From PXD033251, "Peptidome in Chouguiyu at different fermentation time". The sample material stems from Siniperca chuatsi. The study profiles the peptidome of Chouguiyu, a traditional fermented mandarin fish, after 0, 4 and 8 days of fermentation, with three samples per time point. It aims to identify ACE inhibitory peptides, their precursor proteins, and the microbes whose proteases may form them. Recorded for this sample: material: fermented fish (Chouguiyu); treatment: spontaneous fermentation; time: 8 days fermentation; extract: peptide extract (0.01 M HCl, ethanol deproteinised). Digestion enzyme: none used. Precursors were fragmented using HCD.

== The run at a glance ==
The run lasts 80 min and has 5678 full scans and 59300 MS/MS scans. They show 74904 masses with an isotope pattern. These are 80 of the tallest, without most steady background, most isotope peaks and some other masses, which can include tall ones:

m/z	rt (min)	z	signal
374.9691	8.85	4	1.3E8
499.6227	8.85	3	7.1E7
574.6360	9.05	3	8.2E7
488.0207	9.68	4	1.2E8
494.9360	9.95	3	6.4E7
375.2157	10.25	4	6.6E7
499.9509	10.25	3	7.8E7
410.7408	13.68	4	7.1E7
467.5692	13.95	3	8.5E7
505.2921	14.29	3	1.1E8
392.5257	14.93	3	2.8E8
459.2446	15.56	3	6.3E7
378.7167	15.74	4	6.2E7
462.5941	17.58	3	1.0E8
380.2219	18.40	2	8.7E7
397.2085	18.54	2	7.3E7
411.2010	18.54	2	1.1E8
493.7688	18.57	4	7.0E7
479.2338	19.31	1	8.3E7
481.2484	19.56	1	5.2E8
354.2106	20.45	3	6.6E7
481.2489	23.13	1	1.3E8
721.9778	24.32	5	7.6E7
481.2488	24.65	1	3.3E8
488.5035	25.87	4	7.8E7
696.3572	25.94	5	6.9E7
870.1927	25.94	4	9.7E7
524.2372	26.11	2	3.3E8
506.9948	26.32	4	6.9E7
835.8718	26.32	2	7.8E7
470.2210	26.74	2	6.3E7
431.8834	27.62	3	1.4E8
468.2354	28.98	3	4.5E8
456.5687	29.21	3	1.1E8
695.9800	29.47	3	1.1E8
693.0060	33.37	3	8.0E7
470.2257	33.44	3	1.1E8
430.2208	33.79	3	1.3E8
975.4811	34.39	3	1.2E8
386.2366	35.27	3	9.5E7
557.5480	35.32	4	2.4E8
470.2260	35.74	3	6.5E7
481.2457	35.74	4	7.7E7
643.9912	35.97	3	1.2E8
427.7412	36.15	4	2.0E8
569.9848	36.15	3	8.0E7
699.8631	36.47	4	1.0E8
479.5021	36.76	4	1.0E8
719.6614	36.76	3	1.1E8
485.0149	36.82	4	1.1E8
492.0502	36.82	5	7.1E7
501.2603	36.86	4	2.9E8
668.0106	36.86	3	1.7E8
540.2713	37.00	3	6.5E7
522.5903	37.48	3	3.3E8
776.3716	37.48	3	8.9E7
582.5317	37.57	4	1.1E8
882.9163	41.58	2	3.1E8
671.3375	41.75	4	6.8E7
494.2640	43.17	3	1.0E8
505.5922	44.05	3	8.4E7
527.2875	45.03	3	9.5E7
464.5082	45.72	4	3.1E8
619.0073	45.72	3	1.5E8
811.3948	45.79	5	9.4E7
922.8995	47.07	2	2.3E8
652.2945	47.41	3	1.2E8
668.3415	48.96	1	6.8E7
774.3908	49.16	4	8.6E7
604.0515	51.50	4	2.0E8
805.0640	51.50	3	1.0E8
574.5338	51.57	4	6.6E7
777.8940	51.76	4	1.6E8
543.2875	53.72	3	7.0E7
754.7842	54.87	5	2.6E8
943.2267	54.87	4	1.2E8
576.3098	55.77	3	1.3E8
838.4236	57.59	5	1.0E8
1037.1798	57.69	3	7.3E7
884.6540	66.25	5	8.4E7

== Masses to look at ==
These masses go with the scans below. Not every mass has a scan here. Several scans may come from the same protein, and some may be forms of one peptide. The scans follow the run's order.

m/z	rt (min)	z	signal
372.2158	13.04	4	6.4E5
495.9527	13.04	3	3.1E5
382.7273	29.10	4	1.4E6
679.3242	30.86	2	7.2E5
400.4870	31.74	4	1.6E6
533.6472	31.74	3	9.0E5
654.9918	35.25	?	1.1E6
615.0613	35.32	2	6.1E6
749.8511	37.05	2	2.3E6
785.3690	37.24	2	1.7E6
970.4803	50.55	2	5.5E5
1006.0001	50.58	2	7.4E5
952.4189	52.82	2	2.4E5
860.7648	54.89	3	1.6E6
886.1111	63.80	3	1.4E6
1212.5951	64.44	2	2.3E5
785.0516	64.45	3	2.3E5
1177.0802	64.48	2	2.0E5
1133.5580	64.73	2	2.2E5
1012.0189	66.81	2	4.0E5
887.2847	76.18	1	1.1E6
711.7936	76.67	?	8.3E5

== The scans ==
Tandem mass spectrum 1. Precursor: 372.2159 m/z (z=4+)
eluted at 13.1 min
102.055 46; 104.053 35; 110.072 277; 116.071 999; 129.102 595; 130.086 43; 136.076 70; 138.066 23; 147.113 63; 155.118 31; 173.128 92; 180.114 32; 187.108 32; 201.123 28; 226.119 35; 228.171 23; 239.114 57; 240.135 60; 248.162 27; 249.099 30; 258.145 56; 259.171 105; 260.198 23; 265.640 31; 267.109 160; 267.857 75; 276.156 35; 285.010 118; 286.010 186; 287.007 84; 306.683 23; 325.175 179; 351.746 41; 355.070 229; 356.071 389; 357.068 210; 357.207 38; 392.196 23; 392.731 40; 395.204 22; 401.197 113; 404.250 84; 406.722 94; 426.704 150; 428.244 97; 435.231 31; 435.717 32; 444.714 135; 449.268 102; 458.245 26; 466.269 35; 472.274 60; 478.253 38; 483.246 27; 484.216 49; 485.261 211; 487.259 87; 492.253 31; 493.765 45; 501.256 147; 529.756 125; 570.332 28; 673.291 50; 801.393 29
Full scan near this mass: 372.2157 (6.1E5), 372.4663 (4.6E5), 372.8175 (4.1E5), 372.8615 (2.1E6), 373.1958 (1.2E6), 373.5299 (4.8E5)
Fragment assignments: 147.113 -> y1+ | 276.156 -> y2+ | 404.250 -> y3+ | 259.171 -> y4++ | 472.274 -> y11+++ | 485.261 -> b8++ | 129.102 -> y1-H2O+ | 130.086 -> y1-NH3+ | 258.145 -> y2-H2O+ | 102.055 -> immonium E
Peptide call: AEREIVRDIKEK
How sure: 90%

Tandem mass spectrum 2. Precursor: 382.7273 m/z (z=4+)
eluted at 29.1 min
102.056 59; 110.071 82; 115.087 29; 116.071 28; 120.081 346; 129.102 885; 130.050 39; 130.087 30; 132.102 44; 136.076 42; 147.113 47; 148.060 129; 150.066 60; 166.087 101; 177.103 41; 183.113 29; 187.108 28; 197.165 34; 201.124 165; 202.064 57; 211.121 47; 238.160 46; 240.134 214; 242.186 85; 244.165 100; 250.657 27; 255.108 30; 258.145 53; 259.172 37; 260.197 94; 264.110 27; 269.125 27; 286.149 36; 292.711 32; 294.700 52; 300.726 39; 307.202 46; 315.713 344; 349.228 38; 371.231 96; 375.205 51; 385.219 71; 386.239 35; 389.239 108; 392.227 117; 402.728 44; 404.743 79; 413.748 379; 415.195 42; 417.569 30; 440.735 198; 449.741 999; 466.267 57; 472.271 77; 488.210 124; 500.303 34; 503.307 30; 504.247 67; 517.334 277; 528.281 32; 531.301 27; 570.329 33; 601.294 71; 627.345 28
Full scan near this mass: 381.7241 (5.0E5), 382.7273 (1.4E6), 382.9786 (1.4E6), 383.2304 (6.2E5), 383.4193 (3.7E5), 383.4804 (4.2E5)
Fragment assignments: 132.102 -> y1+ | 260.197 -> y2+ | 389.239 -> y3+ | 517.334 -> y4+ | 259.172 -> y4++ | 315.713 -> y5++ | 286.149 -> b2+ | 415.195 -> b3+ | 528.281 -> b4+ | 627.345 -> b5+ | 392.227 -> b6++ | 449.741 -> b7++ | 570.329 -> b9++ | 466.267 -> b11+++ | 242.186 -> y2-H2O+ | 371.231 -> y3-H2O+ | 500.303 -> y4-NH3+ | 250.657 -> y4-NH3++ | 307.202 -> y5-NH3++ | 269.125 -> b2-NH3+ | 440.735 -> b7-H2O++ | 102.056 -> a1+ | 240.134 -> int. KE-H2O | 258.145 -> int. KE | 385.219 -> int. RDI | 386.239 -> int. KEK
Peptide call: EREIVRDIKEKL
How sure: 99%

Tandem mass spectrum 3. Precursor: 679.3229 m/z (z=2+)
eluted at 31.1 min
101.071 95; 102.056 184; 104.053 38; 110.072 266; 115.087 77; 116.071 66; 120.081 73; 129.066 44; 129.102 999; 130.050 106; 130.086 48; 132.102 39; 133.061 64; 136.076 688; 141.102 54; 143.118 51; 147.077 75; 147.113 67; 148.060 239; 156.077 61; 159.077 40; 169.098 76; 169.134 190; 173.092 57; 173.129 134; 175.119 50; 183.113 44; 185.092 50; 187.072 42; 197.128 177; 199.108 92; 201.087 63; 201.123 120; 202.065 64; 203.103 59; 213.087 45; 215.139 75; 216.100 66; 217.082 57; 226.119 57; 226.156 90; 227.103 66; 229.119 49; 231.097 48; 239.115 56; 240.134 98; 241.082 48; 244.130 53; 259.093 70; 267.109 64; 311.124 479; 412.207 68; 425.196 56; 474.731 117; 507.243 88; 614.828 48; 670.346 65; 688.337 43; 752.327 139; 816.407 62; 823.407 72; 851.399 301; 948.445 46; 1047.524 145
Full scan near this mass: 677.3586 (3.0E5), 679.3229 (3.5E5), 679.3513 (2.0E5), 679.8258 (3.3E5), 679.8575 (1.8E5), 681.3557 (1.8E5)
Fragment assignments: 148.060 -> y1+ | 311.124 -> y2+ | 507.243 -> y4+ | 129.066 -> b2+ | 752.327 -> b8+ | 851.399 -> b9+ | 948.445 -> b10+ | 474.731 -> b10++ | 1047.524 -> b11+ | 130.050 -> y1-H2O+ | 101.071 -> a2+ | 216.100 -> a3+ | 823.407 -> a9+ | 102.056 -> immonium E | 110.072 -> immonium H | 136.076 -> immonium Y
Peptide call: AGDGVTHNVPVYE
How sure: 95%

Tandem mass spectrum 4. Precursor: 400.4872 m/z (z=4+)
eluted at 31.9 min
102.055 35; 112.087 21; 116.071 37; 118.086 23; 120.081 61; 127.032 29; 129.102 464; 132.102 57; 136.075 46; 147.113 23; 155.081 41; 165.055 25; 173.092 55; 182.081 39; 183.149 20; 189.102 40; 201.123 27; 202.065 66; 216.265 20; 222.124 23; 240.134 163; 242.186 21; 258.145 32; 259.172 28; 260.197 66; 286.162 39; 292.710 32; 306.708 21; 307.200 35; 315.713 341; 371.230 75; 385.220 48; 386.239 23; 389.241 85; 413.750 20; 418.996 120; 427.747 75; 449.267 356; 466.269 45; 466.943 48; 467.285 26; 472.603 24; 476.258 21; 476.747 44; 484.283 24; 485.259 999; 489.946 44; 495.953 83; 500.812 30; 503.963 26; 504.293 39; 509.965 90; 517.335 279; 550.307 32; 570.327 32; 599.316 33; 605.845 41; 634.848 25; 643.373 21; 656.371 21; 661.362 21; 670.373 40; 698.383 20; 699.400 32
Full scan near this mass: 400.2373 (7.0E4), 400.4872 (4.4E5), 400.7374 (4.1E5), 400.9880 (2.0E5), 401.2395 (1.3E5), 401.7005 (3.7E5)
Relative to scan 2, the neutral mass is about 71.04 Da heavier. The peaks in common include scan 2's y1+, y2+, y3+, y4+, y4++ and y5++. Shifted by that mass, divided by the ion's charge: that scan's b4+ to 599.316 (b5+ here), b5+ to 698.383 (b6+ here), b6++ to 427.747 (b7++ here), b7++ to 485.259 (b8++ here), b9++ to 605.845 (b10++ here).
Fragment assignments: 132.102 -> y1+ | 260.197 -> y2+ | 389.241 -> y3+ | 517.335 -> y4+ | 259.172 -> y4++ | 315.713 -> y5++ | 500.812 -> y8++ | 509.965 -> y12+++ | 599.316 -> b5+ | 698.383 -> b6+ | 427.747 -> b7++ | 485.259 -> b8++ | 605.845 -> b10++ | 670.373 -> b11++ | 489.946 -> b12+++ | 242.186 -> y2-H2O+ | 371.230 -> y3-H2O+ | 306.708 -> y5-H2O++ | 307.200 -> y5-NH3++ | 476.258 -> b8-H2O++ | 476.747 -> b8-NH3++ | 661.362 -> b11-H2O++ | 173.092 -> a2+ | 240.134 -> int. KE-H2O | 258.145 -> int. KE | 385.220 -> int. RDI | 386.239 -> int. KEK | 102.055 -> immonium E | 112.087 -> immonium R-NH3
Peptide call: AEREIVRDIKEKL
How sure: 99%

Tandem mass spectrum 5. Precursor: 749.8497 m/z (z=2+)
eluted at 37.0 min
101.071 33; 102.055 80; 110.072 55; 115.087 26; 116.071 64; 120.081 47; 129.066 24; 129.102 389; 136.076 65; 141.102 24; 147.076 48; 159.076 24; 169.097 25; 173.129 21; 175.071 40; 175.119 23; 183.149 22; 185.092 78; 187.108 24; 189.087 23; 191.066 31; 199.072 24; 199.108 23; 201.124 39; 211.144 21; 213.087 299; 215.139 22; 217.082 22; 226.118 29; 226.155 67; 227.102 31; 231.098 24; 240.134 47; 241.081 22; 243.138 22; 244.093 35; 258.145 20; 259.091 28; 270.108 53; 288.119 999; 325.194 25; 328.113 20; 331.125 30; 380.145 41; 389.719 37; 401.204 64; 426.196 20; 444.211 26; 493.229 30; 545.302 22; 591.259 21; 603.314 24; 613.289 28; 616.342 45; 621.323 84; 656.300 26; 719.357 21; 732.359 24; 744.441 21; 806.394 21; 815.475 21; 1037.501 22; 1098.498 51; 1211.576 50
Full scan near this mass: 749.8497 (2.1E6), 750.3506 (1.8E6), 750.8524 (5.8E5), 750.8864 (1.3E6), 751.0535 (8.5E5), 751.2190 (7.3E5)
Fragment assignments: 191.066 -> y2+ | 288.119 -> y3+ | 401.204 -> y4+ | 175.071 -> b2+ | 591.259 -> b6+ | 719.357 -> b7+ | 806.394 -> b8+ | 1098.498 -> b10+ | 1211.576 -> b11+ | 270.108 -> y3-H2O+ | 244.093 -> b3-H2O+ | 331.125 -> b4-H2O+ | 444.211 -> b5-H2O+ | 147.076 -> a2+ | 173.129 -> int. SL-CO | 183.149 -> int. LP-CO | 185.092 -> int. PD-CO | 201.124 -> int. SL | 211.144 -> int. LP | 213.087 -> int. PD | 240.134 -> int. EK-H2O | 258.145 -> int. EK | 380.145 -> int. SYE | 493.229 -> int. SYEL | 102.055 -> immonium E | 136.076 -> immonium Y
Peptide call: SSSSLEKSYELPDG
How sure: 98%
Another precursor seems to contribute: LLREQFEEEQEAKAELQR, charge 3, m/z 749.39; its peaks: 175.119 -> y1+ | 545.302 -> y4+ | 616.342 -> y5+ | 744.441 -> y6+ | 815.475 -> y7+

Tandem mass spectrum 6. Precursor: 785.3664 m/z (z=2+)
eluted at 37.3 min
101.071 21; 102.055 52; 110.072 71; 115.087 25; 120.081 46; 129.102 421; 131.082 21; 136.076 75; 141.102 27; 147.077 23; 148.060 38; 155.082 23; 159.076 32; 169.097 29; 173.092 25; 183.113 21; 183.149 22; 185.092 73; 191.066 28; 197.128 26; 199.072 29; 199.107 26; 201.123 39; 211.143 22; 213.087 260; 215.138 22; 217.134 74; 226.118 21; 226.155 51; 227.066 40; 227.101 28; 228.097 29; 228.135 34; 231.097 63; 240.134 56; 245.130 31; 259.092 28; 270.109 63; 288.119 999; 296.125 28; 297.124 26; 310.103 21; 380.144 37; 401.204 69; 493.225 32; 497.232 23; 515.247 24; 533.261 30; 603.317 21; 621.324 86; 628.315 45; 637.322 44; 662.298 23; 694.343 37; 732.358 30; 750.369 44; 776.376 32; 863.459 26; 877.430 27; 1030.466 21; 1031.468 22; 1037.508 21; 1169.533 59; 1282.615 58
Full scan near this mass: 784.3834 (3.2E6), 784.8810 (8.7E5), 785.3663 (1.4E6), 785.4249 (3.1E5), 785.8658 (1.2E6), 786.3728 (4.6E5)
Against scan 5, this peptide measures about 71.03 Da heavier. The peaks in common include that scan's y2+, y3+ and y4+. Moved by the same mass: scan 5's b6+ to 662.298 (b7+ here), b8+ to 877.430 (b9+ here), b10+ to 1169.533 (b11+ here), b11+ to 1282.615 (b12+ here).
Fragment assignments: 191.066 -> y2+ | 288.119 -> y3+ | 401.204 -> y4+ | 159.076 -> b2+ | 533.261 -> b6+ | 662.298 -> b7+ | 877.430 -> b9+ | 1169.533 -> b11+ | 1282.615 -> b12+ | 270.109 -> y3-H2O+ | 228.097 -> b3-H2O+ | 515.247 -> b6-H2O+ | 131.082 -> a2+ | 183.113 -> int. SL-H2O | 183.149 -> int. LP-CO | 185.092 -> int. PD-CO | 201.123 -> int. SL | 211.143 -> int. LP | 213.087 -> int. PD | 380.144 -> int. SYE | 102.055 -> immonium E | 136.076 -> immonium Y
Peptide call: ASSSSLEKSYELPDG
How sure: 99%

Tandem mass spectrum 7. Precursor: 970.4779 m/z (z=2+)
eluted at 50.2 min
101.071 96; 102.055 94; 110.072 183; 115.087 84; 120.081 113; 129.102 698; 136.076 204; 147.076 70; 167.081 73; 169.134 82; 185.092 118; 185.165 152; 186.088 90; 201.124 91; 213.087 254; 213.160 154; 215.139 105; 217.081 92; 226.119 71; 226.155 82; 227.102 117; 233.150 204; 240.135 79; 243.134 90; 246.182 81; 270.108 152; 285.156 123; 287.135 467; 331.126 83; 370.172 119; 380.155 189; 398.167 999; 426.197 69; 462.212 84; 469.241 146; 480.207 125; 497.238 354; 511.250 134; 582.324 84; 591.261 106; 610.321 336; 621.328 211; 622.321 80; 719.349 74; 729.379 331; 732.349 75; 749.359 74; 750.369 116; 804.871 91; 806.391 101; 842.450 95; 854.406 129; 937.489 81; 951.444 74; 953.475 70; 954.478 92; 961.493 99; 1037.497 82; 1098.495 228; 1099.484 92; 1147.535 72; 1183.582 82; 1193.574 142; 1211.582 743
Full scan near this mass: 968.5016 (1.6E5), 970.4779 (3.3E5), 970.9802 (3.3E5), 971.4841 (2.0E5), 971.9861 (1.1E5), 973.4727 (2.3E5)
Against scan 5, the neutral mass is about 441.26 Da heavier. Recurring here: scan 5's b6+, b7+, b8+, b10+ and b11+. Shifted by that mass: that scan's y3+ to 729.379 (y7+ here), y4+ to 842.450 (y8+ here).
Fragment assignments: 233.150 -> y2+ | 729.379 -> y7+ | 842.450 -> y8+ | 462.212 -> b5+ | 591.261 -> b6+ | 719.349 -> b7+ | 806.391 -> b8+ | 1098.495 -> b10+ | 1211.582 -> b11+ | 804.871 -> b15++ | 854.406 -> b16++ | 102.055 -> y1-H2O+ | 215.139 -> y2-H2O+ | 953.475 -> y9-H2O+ | 954.478 -> y9-NH3+ | 331.126 -> b4-H2O+ | 951.444 -> b9-H2O+ | 1193.574 -> b11-H2O+ | 147.076 -> a2+ | 1183.582 -> a11+ | 270.108 -> int. PDG | 285.156 -> int. GQV | 398.167 -> int. PDGQ | 497.238 -> int. PDGQV | 610.321 -> int. PDGQVI | 101.071 -> immonium Q | 136.076 -> immonium Y
Peptide call: SSSSLEKSYELPDGQVIT
How sure: 90%

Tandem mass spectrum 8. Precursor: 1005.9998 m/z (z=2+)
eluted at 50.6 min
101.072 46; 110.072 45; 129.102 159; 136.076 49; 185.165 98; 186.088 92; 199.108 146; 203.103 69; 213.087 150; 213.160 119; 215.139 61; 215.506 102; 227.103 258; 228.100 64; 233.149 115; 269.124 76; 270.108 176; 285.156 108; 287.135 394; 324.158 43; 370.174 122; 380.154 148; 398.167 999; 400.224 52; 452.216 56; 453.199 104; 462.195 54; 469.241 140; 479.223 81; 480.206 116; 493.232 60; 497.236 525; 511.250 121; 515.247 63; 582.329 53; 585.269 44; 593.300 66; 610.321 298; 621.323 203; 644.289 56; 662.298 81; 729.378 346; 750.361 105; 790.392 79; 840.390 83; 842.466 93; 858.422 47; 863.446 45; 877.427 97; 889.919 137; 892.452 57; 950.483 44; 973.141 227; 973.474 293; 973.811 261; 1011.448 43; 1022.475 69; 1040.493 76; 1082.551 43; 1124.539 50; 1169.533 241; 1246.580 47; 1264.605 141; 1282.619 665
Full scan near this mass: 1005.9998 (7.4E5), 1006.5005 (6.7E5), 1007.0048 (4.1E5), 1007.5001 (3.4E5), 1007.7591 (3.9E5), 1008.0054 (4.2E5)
Against scan 7, this peptide measures about 71.04 Da heavier. The peaks in common include scan 7's y2+, y7+ and y8+. Shifted by that mass: that scan's b6+ to 662.298 (b7+ here), b7+ to 790.392 (b8+ here), b8+ to 877.427 (b9+ here), b10+ to 1169.533 (b11+ here), b11+ to 1282.619 (b12+ here).
Fragment assignments: 233.149 -> y2+ | 729.378 -> y7+ | 842.466 -> y8+ | 662.298 -> b7+ | 790.392 -> b8+ | 877.427 -> b9+ | 1040.493 -> b10+ | 1169.533 -> b11+ | 585.269 -> b11++ | 1282.619 -> b12+ | 840.390 -> b16++ | 889.919 -> b17++ | 215.139 -> y2-H2O+ | 228.100 -> b3-H2O+ | 515.247 -> b6-H2O+ | 644.289 -> b7-H2O+ | 1022.475 -> b10-H2O+ | 1264.605 -> b12-H2O+ | 270.108 -> int. PDG | 285.156 -> int. GQV | 398.167 -> int. PDGQ | 493.232 -> int. SYEL | 497.236 -> int. PDGQV | 610.321 -> int. PDGQVI | 101.072 -> immonium Q | 136.076 -> immonium Y
Peptide call: ASSSSLEKSYELPDGQVIT
How sure: 90%

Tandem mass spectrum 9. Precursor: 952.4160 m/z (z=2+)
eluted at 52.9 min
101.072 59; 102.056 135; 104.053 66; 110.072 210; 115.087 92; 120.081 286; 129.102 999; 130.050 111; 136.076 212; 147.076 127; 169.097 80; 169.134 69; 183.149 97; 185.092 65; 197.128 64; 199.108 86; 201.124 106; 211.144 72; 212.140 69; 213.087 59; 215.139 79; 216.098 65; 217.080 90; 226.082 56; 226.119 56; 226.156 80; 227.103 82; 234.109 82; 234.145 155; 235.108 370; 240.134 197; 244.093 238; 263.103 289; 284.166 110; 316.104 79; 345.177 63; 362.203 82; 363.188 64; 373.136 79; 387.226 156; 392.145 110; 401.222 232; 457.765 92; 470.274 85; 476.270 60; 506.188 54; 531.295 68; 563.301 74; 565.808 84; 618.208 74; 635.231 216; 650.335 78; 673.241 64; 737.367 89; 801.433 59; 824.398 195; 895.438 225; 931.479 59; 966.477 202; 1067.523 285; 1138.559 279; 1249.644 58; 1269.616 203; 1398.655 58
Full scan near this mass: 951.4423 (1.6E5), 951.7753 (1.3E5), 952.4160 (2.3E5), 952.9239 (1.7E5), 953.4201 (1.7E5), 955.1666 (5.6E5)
Fragment assignments: 234.145 -> y2+ | 363.188 -> y3+ | 476.270 -> y4+ | 563.301 -> y5+ | 650.335 -> y6+ | 737.367 -> y7+ | 824.398 -> y8+ | 895.438 -> y9+ | 966.477 -> y10+ | 1067.523 -> y11+ | 1138.559 -> y12+ | 1398.655 -> y14+ | 263.103 -> b2+ | 392.145 -> b3+ | 506.188 -> b4+ | 635.231 -> b5+ | 345.177 -> y3-H2O+ | 618.208 -> b5-NH3+ | 235.108 -> a2+ | 201.124 -> int. SL | 216.098 -> int. EN-CO | 226.082 -> int. EN-H2O | 244.093 -> int. EN | 373.136 -> int. ENE | 102.056 -> immonium E | 104.053 -> immonium M | 120.081 -> immonium F
Peptide call: DFENEMATAASSSSLEKS
How sure: 99%

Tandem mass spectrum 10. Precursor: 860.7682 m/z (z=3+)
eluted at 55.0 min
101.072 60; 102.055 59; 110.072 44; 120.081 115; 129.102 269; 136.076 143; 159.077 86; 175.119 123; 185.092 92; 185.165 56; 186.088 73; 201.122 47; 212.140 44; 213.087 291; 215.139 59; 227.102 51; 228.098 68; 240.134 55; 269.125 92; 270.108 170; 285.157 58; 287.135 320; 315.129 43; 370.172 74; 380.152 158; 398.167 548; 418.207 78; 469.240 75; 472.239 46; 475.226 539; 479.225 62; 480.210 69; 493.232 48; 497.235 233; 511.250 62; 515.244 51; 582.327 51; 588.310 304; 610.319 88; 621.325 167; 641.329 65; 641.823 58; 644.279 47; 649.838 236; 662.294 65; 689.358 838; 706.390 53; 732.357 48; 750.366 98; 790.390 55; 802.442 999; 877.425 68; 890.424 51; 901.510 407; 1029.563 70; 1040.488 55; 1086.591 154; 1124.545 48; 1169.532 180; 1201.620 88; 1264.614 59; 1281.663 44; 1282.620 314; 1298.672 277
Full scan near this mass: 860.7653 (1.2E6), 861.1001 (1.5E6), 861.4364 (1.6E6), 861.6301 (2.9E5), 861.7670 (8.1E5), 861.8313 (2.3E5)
Relative to scan 8, this peptide measures about 569.30 Da heavier. Shared peaks include scan 8's b7+, b8+, b9+, b10+, b11+ and b12+. Moved by the same mass: that scan's y2+ to 802.442 (y7+ here), y7+ to 1298.672 (y12+ here).
Fragment assignments: 175.119 -> y1+ | 418.207 -> y3+ | 475.226 -> y4+ | 588.310 -> y5+ | 689.358 -> y6+ | 802.442 -> y7+ | 901.510 -> y8+ | 1029.563 -> y9+ | 1086.591 -> y10+ | 1201.620 -> y11+ | 1298.672 -> y12+ | 649.838 -> y12++ | 159.077 -> b2+ | 662.294 -> b7+ | 790.390 -> b8+ | 877.425 -> b9+ | 1040.488 -> b10+ | 1169.532 -> b11+ | 1282.620 -> b12+ | 287.135 -> y2-NH3+ | 641.329 -> y12-NH3++ | 228.098 -> b3-H2O+ | 315.129 -> b4-H2O+ | 515.244 -> b6-H2O+ | 1264.614 -> b12-H2O+ | 185.092 -> int. PD-CO | 186.088 -> int. GQ | 201.122 -> int. SL | 213.087 -> int. PD | 215.139 -> int. IT | 270.108 -> int. PDG | 285.157 -> int. GQV | 398.167 -> int. PDGQ | 493.232 -> int. SYEL | 497.235 -> int. PDGQV | 610.319 -> int. PDGQVI | 101.072 -> immonium Q | 102.055 -> immonium E | 136.076 -> immonium Y
Peptide call: ASSSSLEKSYELPDGQVITIGNER
How sure: 99%

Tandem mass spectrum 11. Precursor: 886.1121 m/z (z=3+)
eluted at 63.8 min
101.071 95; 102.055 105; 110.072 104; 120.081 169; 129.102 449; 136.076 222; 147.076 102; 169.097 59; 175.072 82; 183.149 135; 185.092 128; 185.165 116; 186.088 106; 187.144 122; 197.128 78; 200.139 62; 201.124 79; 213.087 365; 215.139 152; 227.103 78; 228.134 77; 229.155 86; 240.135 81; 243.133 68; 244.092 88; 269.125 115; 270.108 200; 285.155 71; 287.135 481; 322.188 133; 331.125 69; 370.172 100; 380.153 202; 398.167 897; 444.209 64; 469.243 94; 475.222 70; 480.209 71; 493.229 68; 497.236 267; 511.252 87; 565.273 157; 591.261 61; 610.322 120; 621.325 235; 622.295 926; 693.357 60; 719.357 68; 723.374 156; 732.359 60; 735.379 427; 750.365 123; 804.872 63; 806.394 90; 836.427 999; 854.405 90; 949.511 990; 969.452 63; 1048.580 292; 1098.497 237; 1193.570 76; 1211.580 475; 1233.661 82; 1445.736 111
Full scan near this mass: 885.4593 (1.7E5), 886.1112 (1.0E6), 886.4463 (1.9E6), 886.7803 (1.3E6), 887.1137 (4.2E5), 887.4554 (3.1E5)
Relative to scan 7, this peptide measures about 716.37 Da heavier. Shared peaks include that scan's b6+, b7+, b8+, b10+, b11+, b15++ and b16++. Moved by the same mass: that scan's y2+ to 949.511 (y8+ here), y7+ to 1445.736 (y13+ here).
Fragment assignments: 322.188 -> y2+ | 565.273 -> y4+ | 622.295 -> y5+ | 735.379 -> y6+ | 836.427 -> y7+ | 949.511 -> y8+ | 1048.580 -> y9+ | 1233.661 -> y11+ | 1445.736 -> y13+ | 723.374 -> y13++ | 175.072 -> b2+ | 591.261 -> b6+ | 719.357 -> b7+ | 806.394 -> b8+ | 969.452 -> b9+ | 1098.497 -> b10+ | 1211.580 -> b11+ | 804.872 -> b15++ | 854.405 -> b16++ | 244.092 -> b3-H2O+ | 331.125 -> b4-H2O+ | 444.209 -> b5-H2O+ | 1193.570 -> b11-H2O+ | 147.076 -> a2+ | 185.092 -> int. PD-CO | 186.088 -> int. GQ | 187.144 -> int. IT-CO | 197.128 -> int. IT-H2O | 200.139 -> int. QV-CO | 201.124 -> int. SL | 213.087 -> int. PD | 215.139 -> int. IT | 228.134 -> int. QV | 243.133 -> int. LE | 270.108 -> int. PDG | 285.155 -> int. GQV | 398.167 -> int. PDGQ | 493.229 -> int. SYEL | 497.236 -> int. PDGQV | 610.322 -> int. PDGQVI | 101.071 -> immonium Q | 102.055 -> immonium E | 120.081 -> immonium F | 136.076 -> immonium Y
Peptide call: SSSSLEKSYELPDGQVITIGNERF
How sure: 99%

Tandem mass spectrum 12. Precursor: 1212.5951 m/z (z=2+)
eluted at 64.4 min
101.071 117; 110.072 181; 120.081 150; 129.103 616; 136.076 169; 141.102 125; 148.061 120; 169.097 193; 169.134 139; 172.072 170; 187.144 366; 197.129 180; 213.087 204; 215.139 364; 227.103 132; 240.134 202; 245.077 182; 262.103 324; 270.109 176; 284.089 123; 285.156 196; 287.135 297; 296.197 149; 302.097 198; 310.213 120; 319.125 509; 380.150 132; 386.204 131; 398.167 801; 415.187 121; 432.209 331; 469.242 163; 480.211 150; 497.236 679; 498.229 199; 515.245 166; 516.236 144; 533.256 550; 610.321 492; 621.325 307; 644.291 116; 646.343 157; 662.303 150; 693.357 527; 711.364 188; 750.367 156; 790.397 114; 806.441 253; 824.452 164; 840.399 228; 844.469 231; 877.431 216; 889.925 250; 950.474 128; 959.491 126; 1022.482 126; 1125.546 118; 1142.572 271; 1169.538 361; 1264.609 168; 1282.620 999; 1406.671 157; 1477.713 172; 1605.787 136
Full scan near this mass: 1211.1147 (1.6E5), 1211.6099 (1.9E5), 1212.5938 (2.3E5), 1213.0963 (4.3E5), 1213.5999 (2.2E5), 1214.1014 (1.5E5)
Against scan 10, the neutral mass is about 156.11 Da lighter. The peaks in common include that scan's b7+, b8+, b9+, b11+ and b12+. Shifted by that mass: that scan's y3+ to 262.103 (y2+ here), y4+ to 319.125 (y3+ here), y5+ to 432.209 (y4+ here), y7+ to 646.343 (y6+ here), y12+ to 1142.572 (y11+ here).
Fragment assignments: 148.061 -> y1+ | 262.103 -> y2+ | 319.125 -> y3+ | 432.209 -> y4+ | 646.343 -> y6+ | 1142.572 -> y11+ | 533.256 -> b6+ | 662.303 -> b7+ | 790.397 -> b8+ | 877.431 -> b9+ | 1169.538 -> b11+ | 1282.620 -> b12+ | 840.399 -> b16++ | 889.925 -> b17++ | 245.077 -> y2-NH3+ | 302.097 -> y3-NH3+ | 415.187 -> y4-NH3+ | 516.236 -> y5-NH3+ | 1125.546 -> y11-NH3+ | 515.245 -> b6-H2O+ | 644.291 -> b7-H2O+ | 1022.482 -> b10-H2O+ | 1264.609 -> b12-H2O+ | 270.109 -> int. PDG | 285.156 -> int. GQV | 386.204 -> int. TIGN | 398.167 -> int. PDGQ | 497.236 -> int. PDGQV | 610.321 -> int. PDGQVI | 101.071 -> immonium Q | 136.076 -> immonium Y
Peptide call: ASSSSLEKSYELPDGQVITIGNE
How sure: 99%

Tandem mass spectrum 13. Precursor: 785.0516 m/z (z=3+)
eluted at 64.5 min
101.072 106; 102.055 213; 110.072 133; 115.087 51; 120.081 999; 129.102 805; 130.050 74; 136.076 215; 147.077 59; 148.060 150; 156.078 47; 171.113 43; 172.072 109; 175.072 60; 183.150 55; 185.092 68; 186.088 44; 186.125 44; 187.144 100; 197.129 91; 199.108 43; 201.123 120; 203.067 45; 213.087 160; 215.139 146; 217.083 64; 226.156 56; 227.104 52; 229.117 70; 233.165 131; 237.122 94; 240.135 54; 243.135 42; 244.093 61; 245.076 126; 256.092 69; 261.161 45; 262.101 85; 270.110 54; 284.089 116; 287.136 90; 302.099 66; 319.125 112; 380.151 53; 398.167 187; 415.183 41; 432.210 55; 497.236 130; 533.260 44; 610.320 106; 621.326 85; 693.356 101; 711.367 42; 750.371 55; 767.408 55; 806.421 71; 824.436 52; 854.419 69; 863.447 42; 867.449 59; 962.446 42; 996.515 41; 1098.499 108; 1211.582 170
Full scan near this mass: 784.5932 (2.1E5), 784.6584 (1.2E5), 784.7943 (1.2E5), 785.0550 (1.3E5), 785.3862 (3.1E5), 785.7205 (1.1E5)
Relative to scan 12, the neutral mass is about 71.04 Da lighter. The peaks in common include that scan's y1+, y3+ and y4+. Shifted by that mass: that scan's b11+ to 1098.499 (b10+ here), b12+ to 1211.582 (b11+ here).
Fragment assignments: 148.060 -> y1+ | 319.125 -> y3+ | 432.210 -> y4+ | 533.260 -> y5+ | 175.072 -> b2+ | 262.101 -> b3+ | 1098.499 -> b10+ | 1211.582 -> b11+ | 130.050 -> y1-H2O+ | 245.076 -> y2-NH3+ | 302.099 -> y3-NH3+ | 415.183 -> y4-NH3+ | 244.093 -> b3-H2O+ | 147.077 -> a2+ | 270.110 -> int. PDG | 398.167 -> int. PDGQ | 497.236 -> int. PDGQV | 610.320 -> int. PDGQVI | 101.072 -> immonium Q | 102.055 -> immonium E | 136.076 -> immonium Y
Peptide call: SSSSLEKSYELPDGQVITIGNE
How sure: 90%

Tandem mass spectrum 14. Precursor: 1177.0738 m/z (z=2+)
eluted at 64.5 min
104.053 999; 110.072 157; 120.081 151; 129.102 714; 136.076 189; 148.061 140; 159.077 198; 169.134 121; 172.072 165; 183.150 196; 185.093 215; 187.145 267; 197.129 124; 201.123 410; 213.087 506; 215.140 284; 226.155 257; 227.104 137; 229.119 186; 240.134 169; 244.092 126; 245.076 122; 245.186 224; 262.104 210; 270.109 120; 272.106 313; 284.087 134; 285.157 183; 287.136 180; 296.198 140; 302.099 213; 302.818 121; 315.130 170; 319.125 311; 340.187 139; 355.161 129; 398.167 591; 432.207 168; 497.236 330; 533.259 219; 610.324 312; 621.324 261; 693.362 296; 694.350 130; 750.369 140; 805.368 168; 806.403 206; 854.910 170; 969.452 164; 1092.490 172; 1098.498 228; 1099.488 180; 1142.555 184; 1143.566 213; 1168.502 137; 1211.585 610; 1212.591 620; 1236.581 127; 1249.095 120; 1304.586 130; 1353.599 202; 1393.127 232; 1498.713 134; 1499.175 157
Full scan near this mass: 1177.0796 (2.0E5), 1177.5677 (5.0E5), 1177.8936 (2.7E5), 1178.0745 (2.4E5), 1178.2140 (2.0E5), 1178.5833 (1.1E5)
Same neutral mass as scan 13, in a different charge state and at about the same time. The peaks in common include that scan's b3+, b10+, b11+, y1+, y3+, y4+ and y5+.
Fragment assignments: 148.061 -> y1+ | 319.125 -> y3+ | 432.207 -> y4+ | 533.259 -> y5+ | 1142.555 -> y11+ | 262.104 -> b3+ | 806.403 -> b8+ | 969.452 -> b9+ | 1098.498 -> b10+ | 1211.585 -> b11+ | 245.076 -> y2-NH3+ | 302.099 -> y3-NH3+ | 244.092 -> b3-H2O+ | 270.109 -> int. PDG | 285.157 -> int. GQV | 340.187 -> int. ELP | 398.167 -> int. PDGQ | 497.236 -> int. PDGQV | 610.324 -> int. PDGQVI | 136.076 -> immonium Y | 1143.566 -> y11+ iso1 | 1212.591 -> b11+ iso1
Peptide call: SSSSLEKSYELPDGQVITIGNE
How sure: 90%

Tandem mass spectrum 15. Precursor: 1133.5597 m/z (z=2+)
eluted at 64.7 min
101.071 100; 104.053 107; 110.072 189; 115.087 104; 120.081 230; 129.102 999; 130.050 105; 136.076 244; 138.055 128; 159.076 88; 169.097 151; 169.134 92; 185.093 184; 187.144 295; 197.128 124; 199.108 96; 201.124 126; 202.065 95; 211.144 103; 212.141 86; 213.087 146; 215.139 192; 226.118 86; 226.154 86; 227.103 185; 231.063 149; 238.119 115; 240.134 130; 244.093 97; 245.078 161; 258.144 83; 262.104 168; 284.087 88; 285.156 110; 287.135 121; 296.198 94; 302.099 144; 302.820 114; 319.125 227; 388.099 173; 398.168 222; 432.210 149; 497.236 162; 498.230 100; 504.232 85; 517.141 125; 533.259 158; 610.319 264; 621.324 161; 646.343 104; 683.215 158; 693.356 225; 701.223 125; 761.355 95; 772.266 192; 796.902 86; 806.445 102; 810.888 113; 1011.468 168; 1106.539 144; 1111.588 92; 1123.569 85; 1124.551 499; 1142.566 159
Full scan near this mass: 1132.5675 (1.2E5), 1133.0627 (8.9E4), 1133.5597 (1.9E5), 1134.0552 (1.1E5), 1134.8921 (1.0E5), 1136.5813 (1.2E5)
Against scan 13, this peptide measures about 87.03 Da lighter. The peaks in common include scan 13's b3+, y3+, y4+ and y5+. Shifted by that mass: that scan's b10+ to 1011.468 (b9+ here), b11+ to 1124.551 (b10+ here).
Fragment assignments: 319.125 -> y3+ | 432.210 -> y4+ | 533.259 -> y5+ | 646.343 -> y6+ | 1142.566 -> y11+ | 262.104 -> b3+ | 504.232 -> b5+ | 1011.468 -> b9+ | 1124.551 -> b10+ | 761.355 -> b14++ | 810.888 -> b15++ | 130.050 -> y1-H2O+ | 245.078 -> y2-NH3+ | 302.099 -> y3-NH3+ | 244.093 -> b3-H2O+ | 1106.539 -> b10-H2O+ | 285.156 -> int. GQV | 398.168 -> int. PDGQ | 497.236 -> int. PDGQV | 610.319 -> int. PDGQVI | 101.071 -> immonium Q | 136.076 -> immonium Y
Peptide call: SSSLEKSYELPDGQVITIGNE
How sure: 90%

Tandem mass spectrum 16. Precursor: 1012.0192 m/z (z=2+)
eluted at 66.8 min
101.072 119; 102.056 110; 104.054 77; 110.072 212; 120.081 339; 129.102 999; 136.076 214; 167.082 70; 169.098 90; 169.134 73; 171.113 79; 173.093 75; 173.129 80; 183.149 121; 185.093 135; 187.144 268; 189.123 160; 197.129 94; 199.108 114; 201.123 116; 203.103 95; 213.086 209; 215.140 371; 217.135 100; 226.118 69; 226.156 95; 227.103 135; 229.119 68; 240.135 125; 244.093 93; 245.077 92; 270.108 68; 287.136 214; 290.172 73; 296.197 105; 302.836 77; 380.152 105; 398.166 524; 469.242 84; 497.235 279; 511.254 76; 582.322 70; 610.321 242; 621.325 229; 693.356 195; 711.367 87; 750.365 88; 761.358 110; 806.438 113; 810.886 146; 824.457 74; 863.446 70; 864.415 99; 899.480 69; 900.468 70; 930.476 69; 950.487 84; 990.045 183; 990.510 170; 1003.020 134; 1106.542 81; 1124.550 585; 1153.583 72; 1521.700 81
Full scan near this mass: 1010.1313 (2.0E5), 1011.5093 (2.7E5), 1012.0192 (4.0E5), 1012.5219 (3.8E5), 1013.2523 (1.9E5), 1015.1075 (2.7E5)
Against scan 15, this peptide measures about 243.08 Da lighter. Shared peaks include scan 15's b10+, b14++ and b15++. Shifted by that mass: that scan's y4+ to 189.123 (y2+ here), y5+ to 290.172 (y3+ here), y11+ to 899.480 (y9+ here).
Fragment assignments: 189.123 -> y2+ | 290.172 -> y3+ | 899.480 -> y9+ | 1124.550 -> b10+ | 1521.700 -> b14+ | 761.358 -> b14++ | 810.886 -> b15++ | 171.113 -> y2-H2O+ | 244.093 -> b3-H2O+ | 864.415 -> b8-H2O+ | 497.235 -> b9-H2O++ | 1106.542 -> b10-H2O+ | 1003.020 -> p-H2O++ | 270.108 -> int. PDG | 398.166 -> int. PDGQ | 610.321 -> int. PDGQVI | 101.072 -> immonium Q | 102.056 -> immonium E | 136.076 -> immonium Y
Peptide call: SSSLEKSYELPDGQVITIG
How sure: 90%

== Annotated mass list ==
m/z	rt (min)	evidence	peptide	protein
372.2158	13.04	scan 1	AEREIVRDIKEK	Skeletal muscle alpha-actin (Q6TKP3)
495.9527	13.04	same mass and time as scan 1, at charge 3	AEREIVRDIKEK	Skeletal muscle alpha-actin (Q6TKP3)
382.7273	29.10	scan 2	EREIVRDIKEKL	Skeletal muscle alpha-actin (Q6TKP3)
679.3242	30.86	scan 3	AGDGVTHNVPVYE	Skeletal muscle alpha-actin (Q6TKP3)
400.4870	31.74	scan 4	AEREIVRDIKEKL	Skeletal muscle alpha-actin (Q6TKP3)
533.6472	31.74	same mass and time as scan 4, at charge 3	AEREIVRDIKEKL	Skeletal muscle alpha-actin (Q6TKP3)
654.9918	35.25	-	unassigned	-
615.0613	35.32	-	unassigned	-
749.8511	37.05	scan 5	SSSSLEKSYELPDG	Skeletal muscle alpha-actin (Q6TKP3)
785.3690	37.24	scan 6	ASSSSLEKSYELPDG	Skeletal muscle alpha-actin (Q6TKP3)
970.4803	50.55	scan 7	SSSSLEKSYELPDGQVIT	Skeletal muscle alpha-actin (Q6TKP3)
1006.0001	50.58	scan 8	ASSSSLEKSYELPDGQVIT	Skeletal muscle alpha-actin (Q6TKP3)
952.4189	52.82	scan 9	DFENEMATAASSSSLEKS	Skeletal muscle alpha-actin (Q6TKP3)
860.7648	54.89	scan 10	ASSSSLEKSYELPDGQVITIGNER	Skeletal muscle alpha-actin (Q6TKP3)
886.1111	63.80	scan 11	SSSSLEKSYELPDGQVITIGNERF	Skeletal muscle alpha-actin (Q6TKP3)
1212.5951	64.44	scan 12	ASSSSLEKSYELPDGQVITIGNE	Skeletal muscle alpha-actin (Q6TKP3)
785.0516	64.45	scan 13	SSSSLEKSYELPDGQVITIGNE	Skeletal muscle alpha-actin (Q6TKP3)
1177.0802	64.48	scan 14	SSSSLEKSYELPDGQVITIGNE	Skeletal muscle alpha-actin (Q6TKP3)
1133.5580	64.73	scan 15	SSSLEKSYELPDGQVITIGNE	Skeletal muscle alpha-actin (Q6TKP3)
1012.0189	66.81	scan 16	SSSLEKSYELPDGQVITIG	Skeletal muscle alpha-actin (Q6TKP3)
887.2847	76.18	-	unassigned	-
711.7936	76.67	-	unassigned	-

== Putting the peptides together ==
- Scans 1, 2, 3, 4, 5, 6, 7, 8, 9, 10, 11, 12, 13, 14, 15 and 16: 15 peptides of Skeletal muscle alpha-actin (Q6TKP3, Siniperca chuatsi). These scans cover residues 157-169, 206-218 and 224-257 of its 377 residues.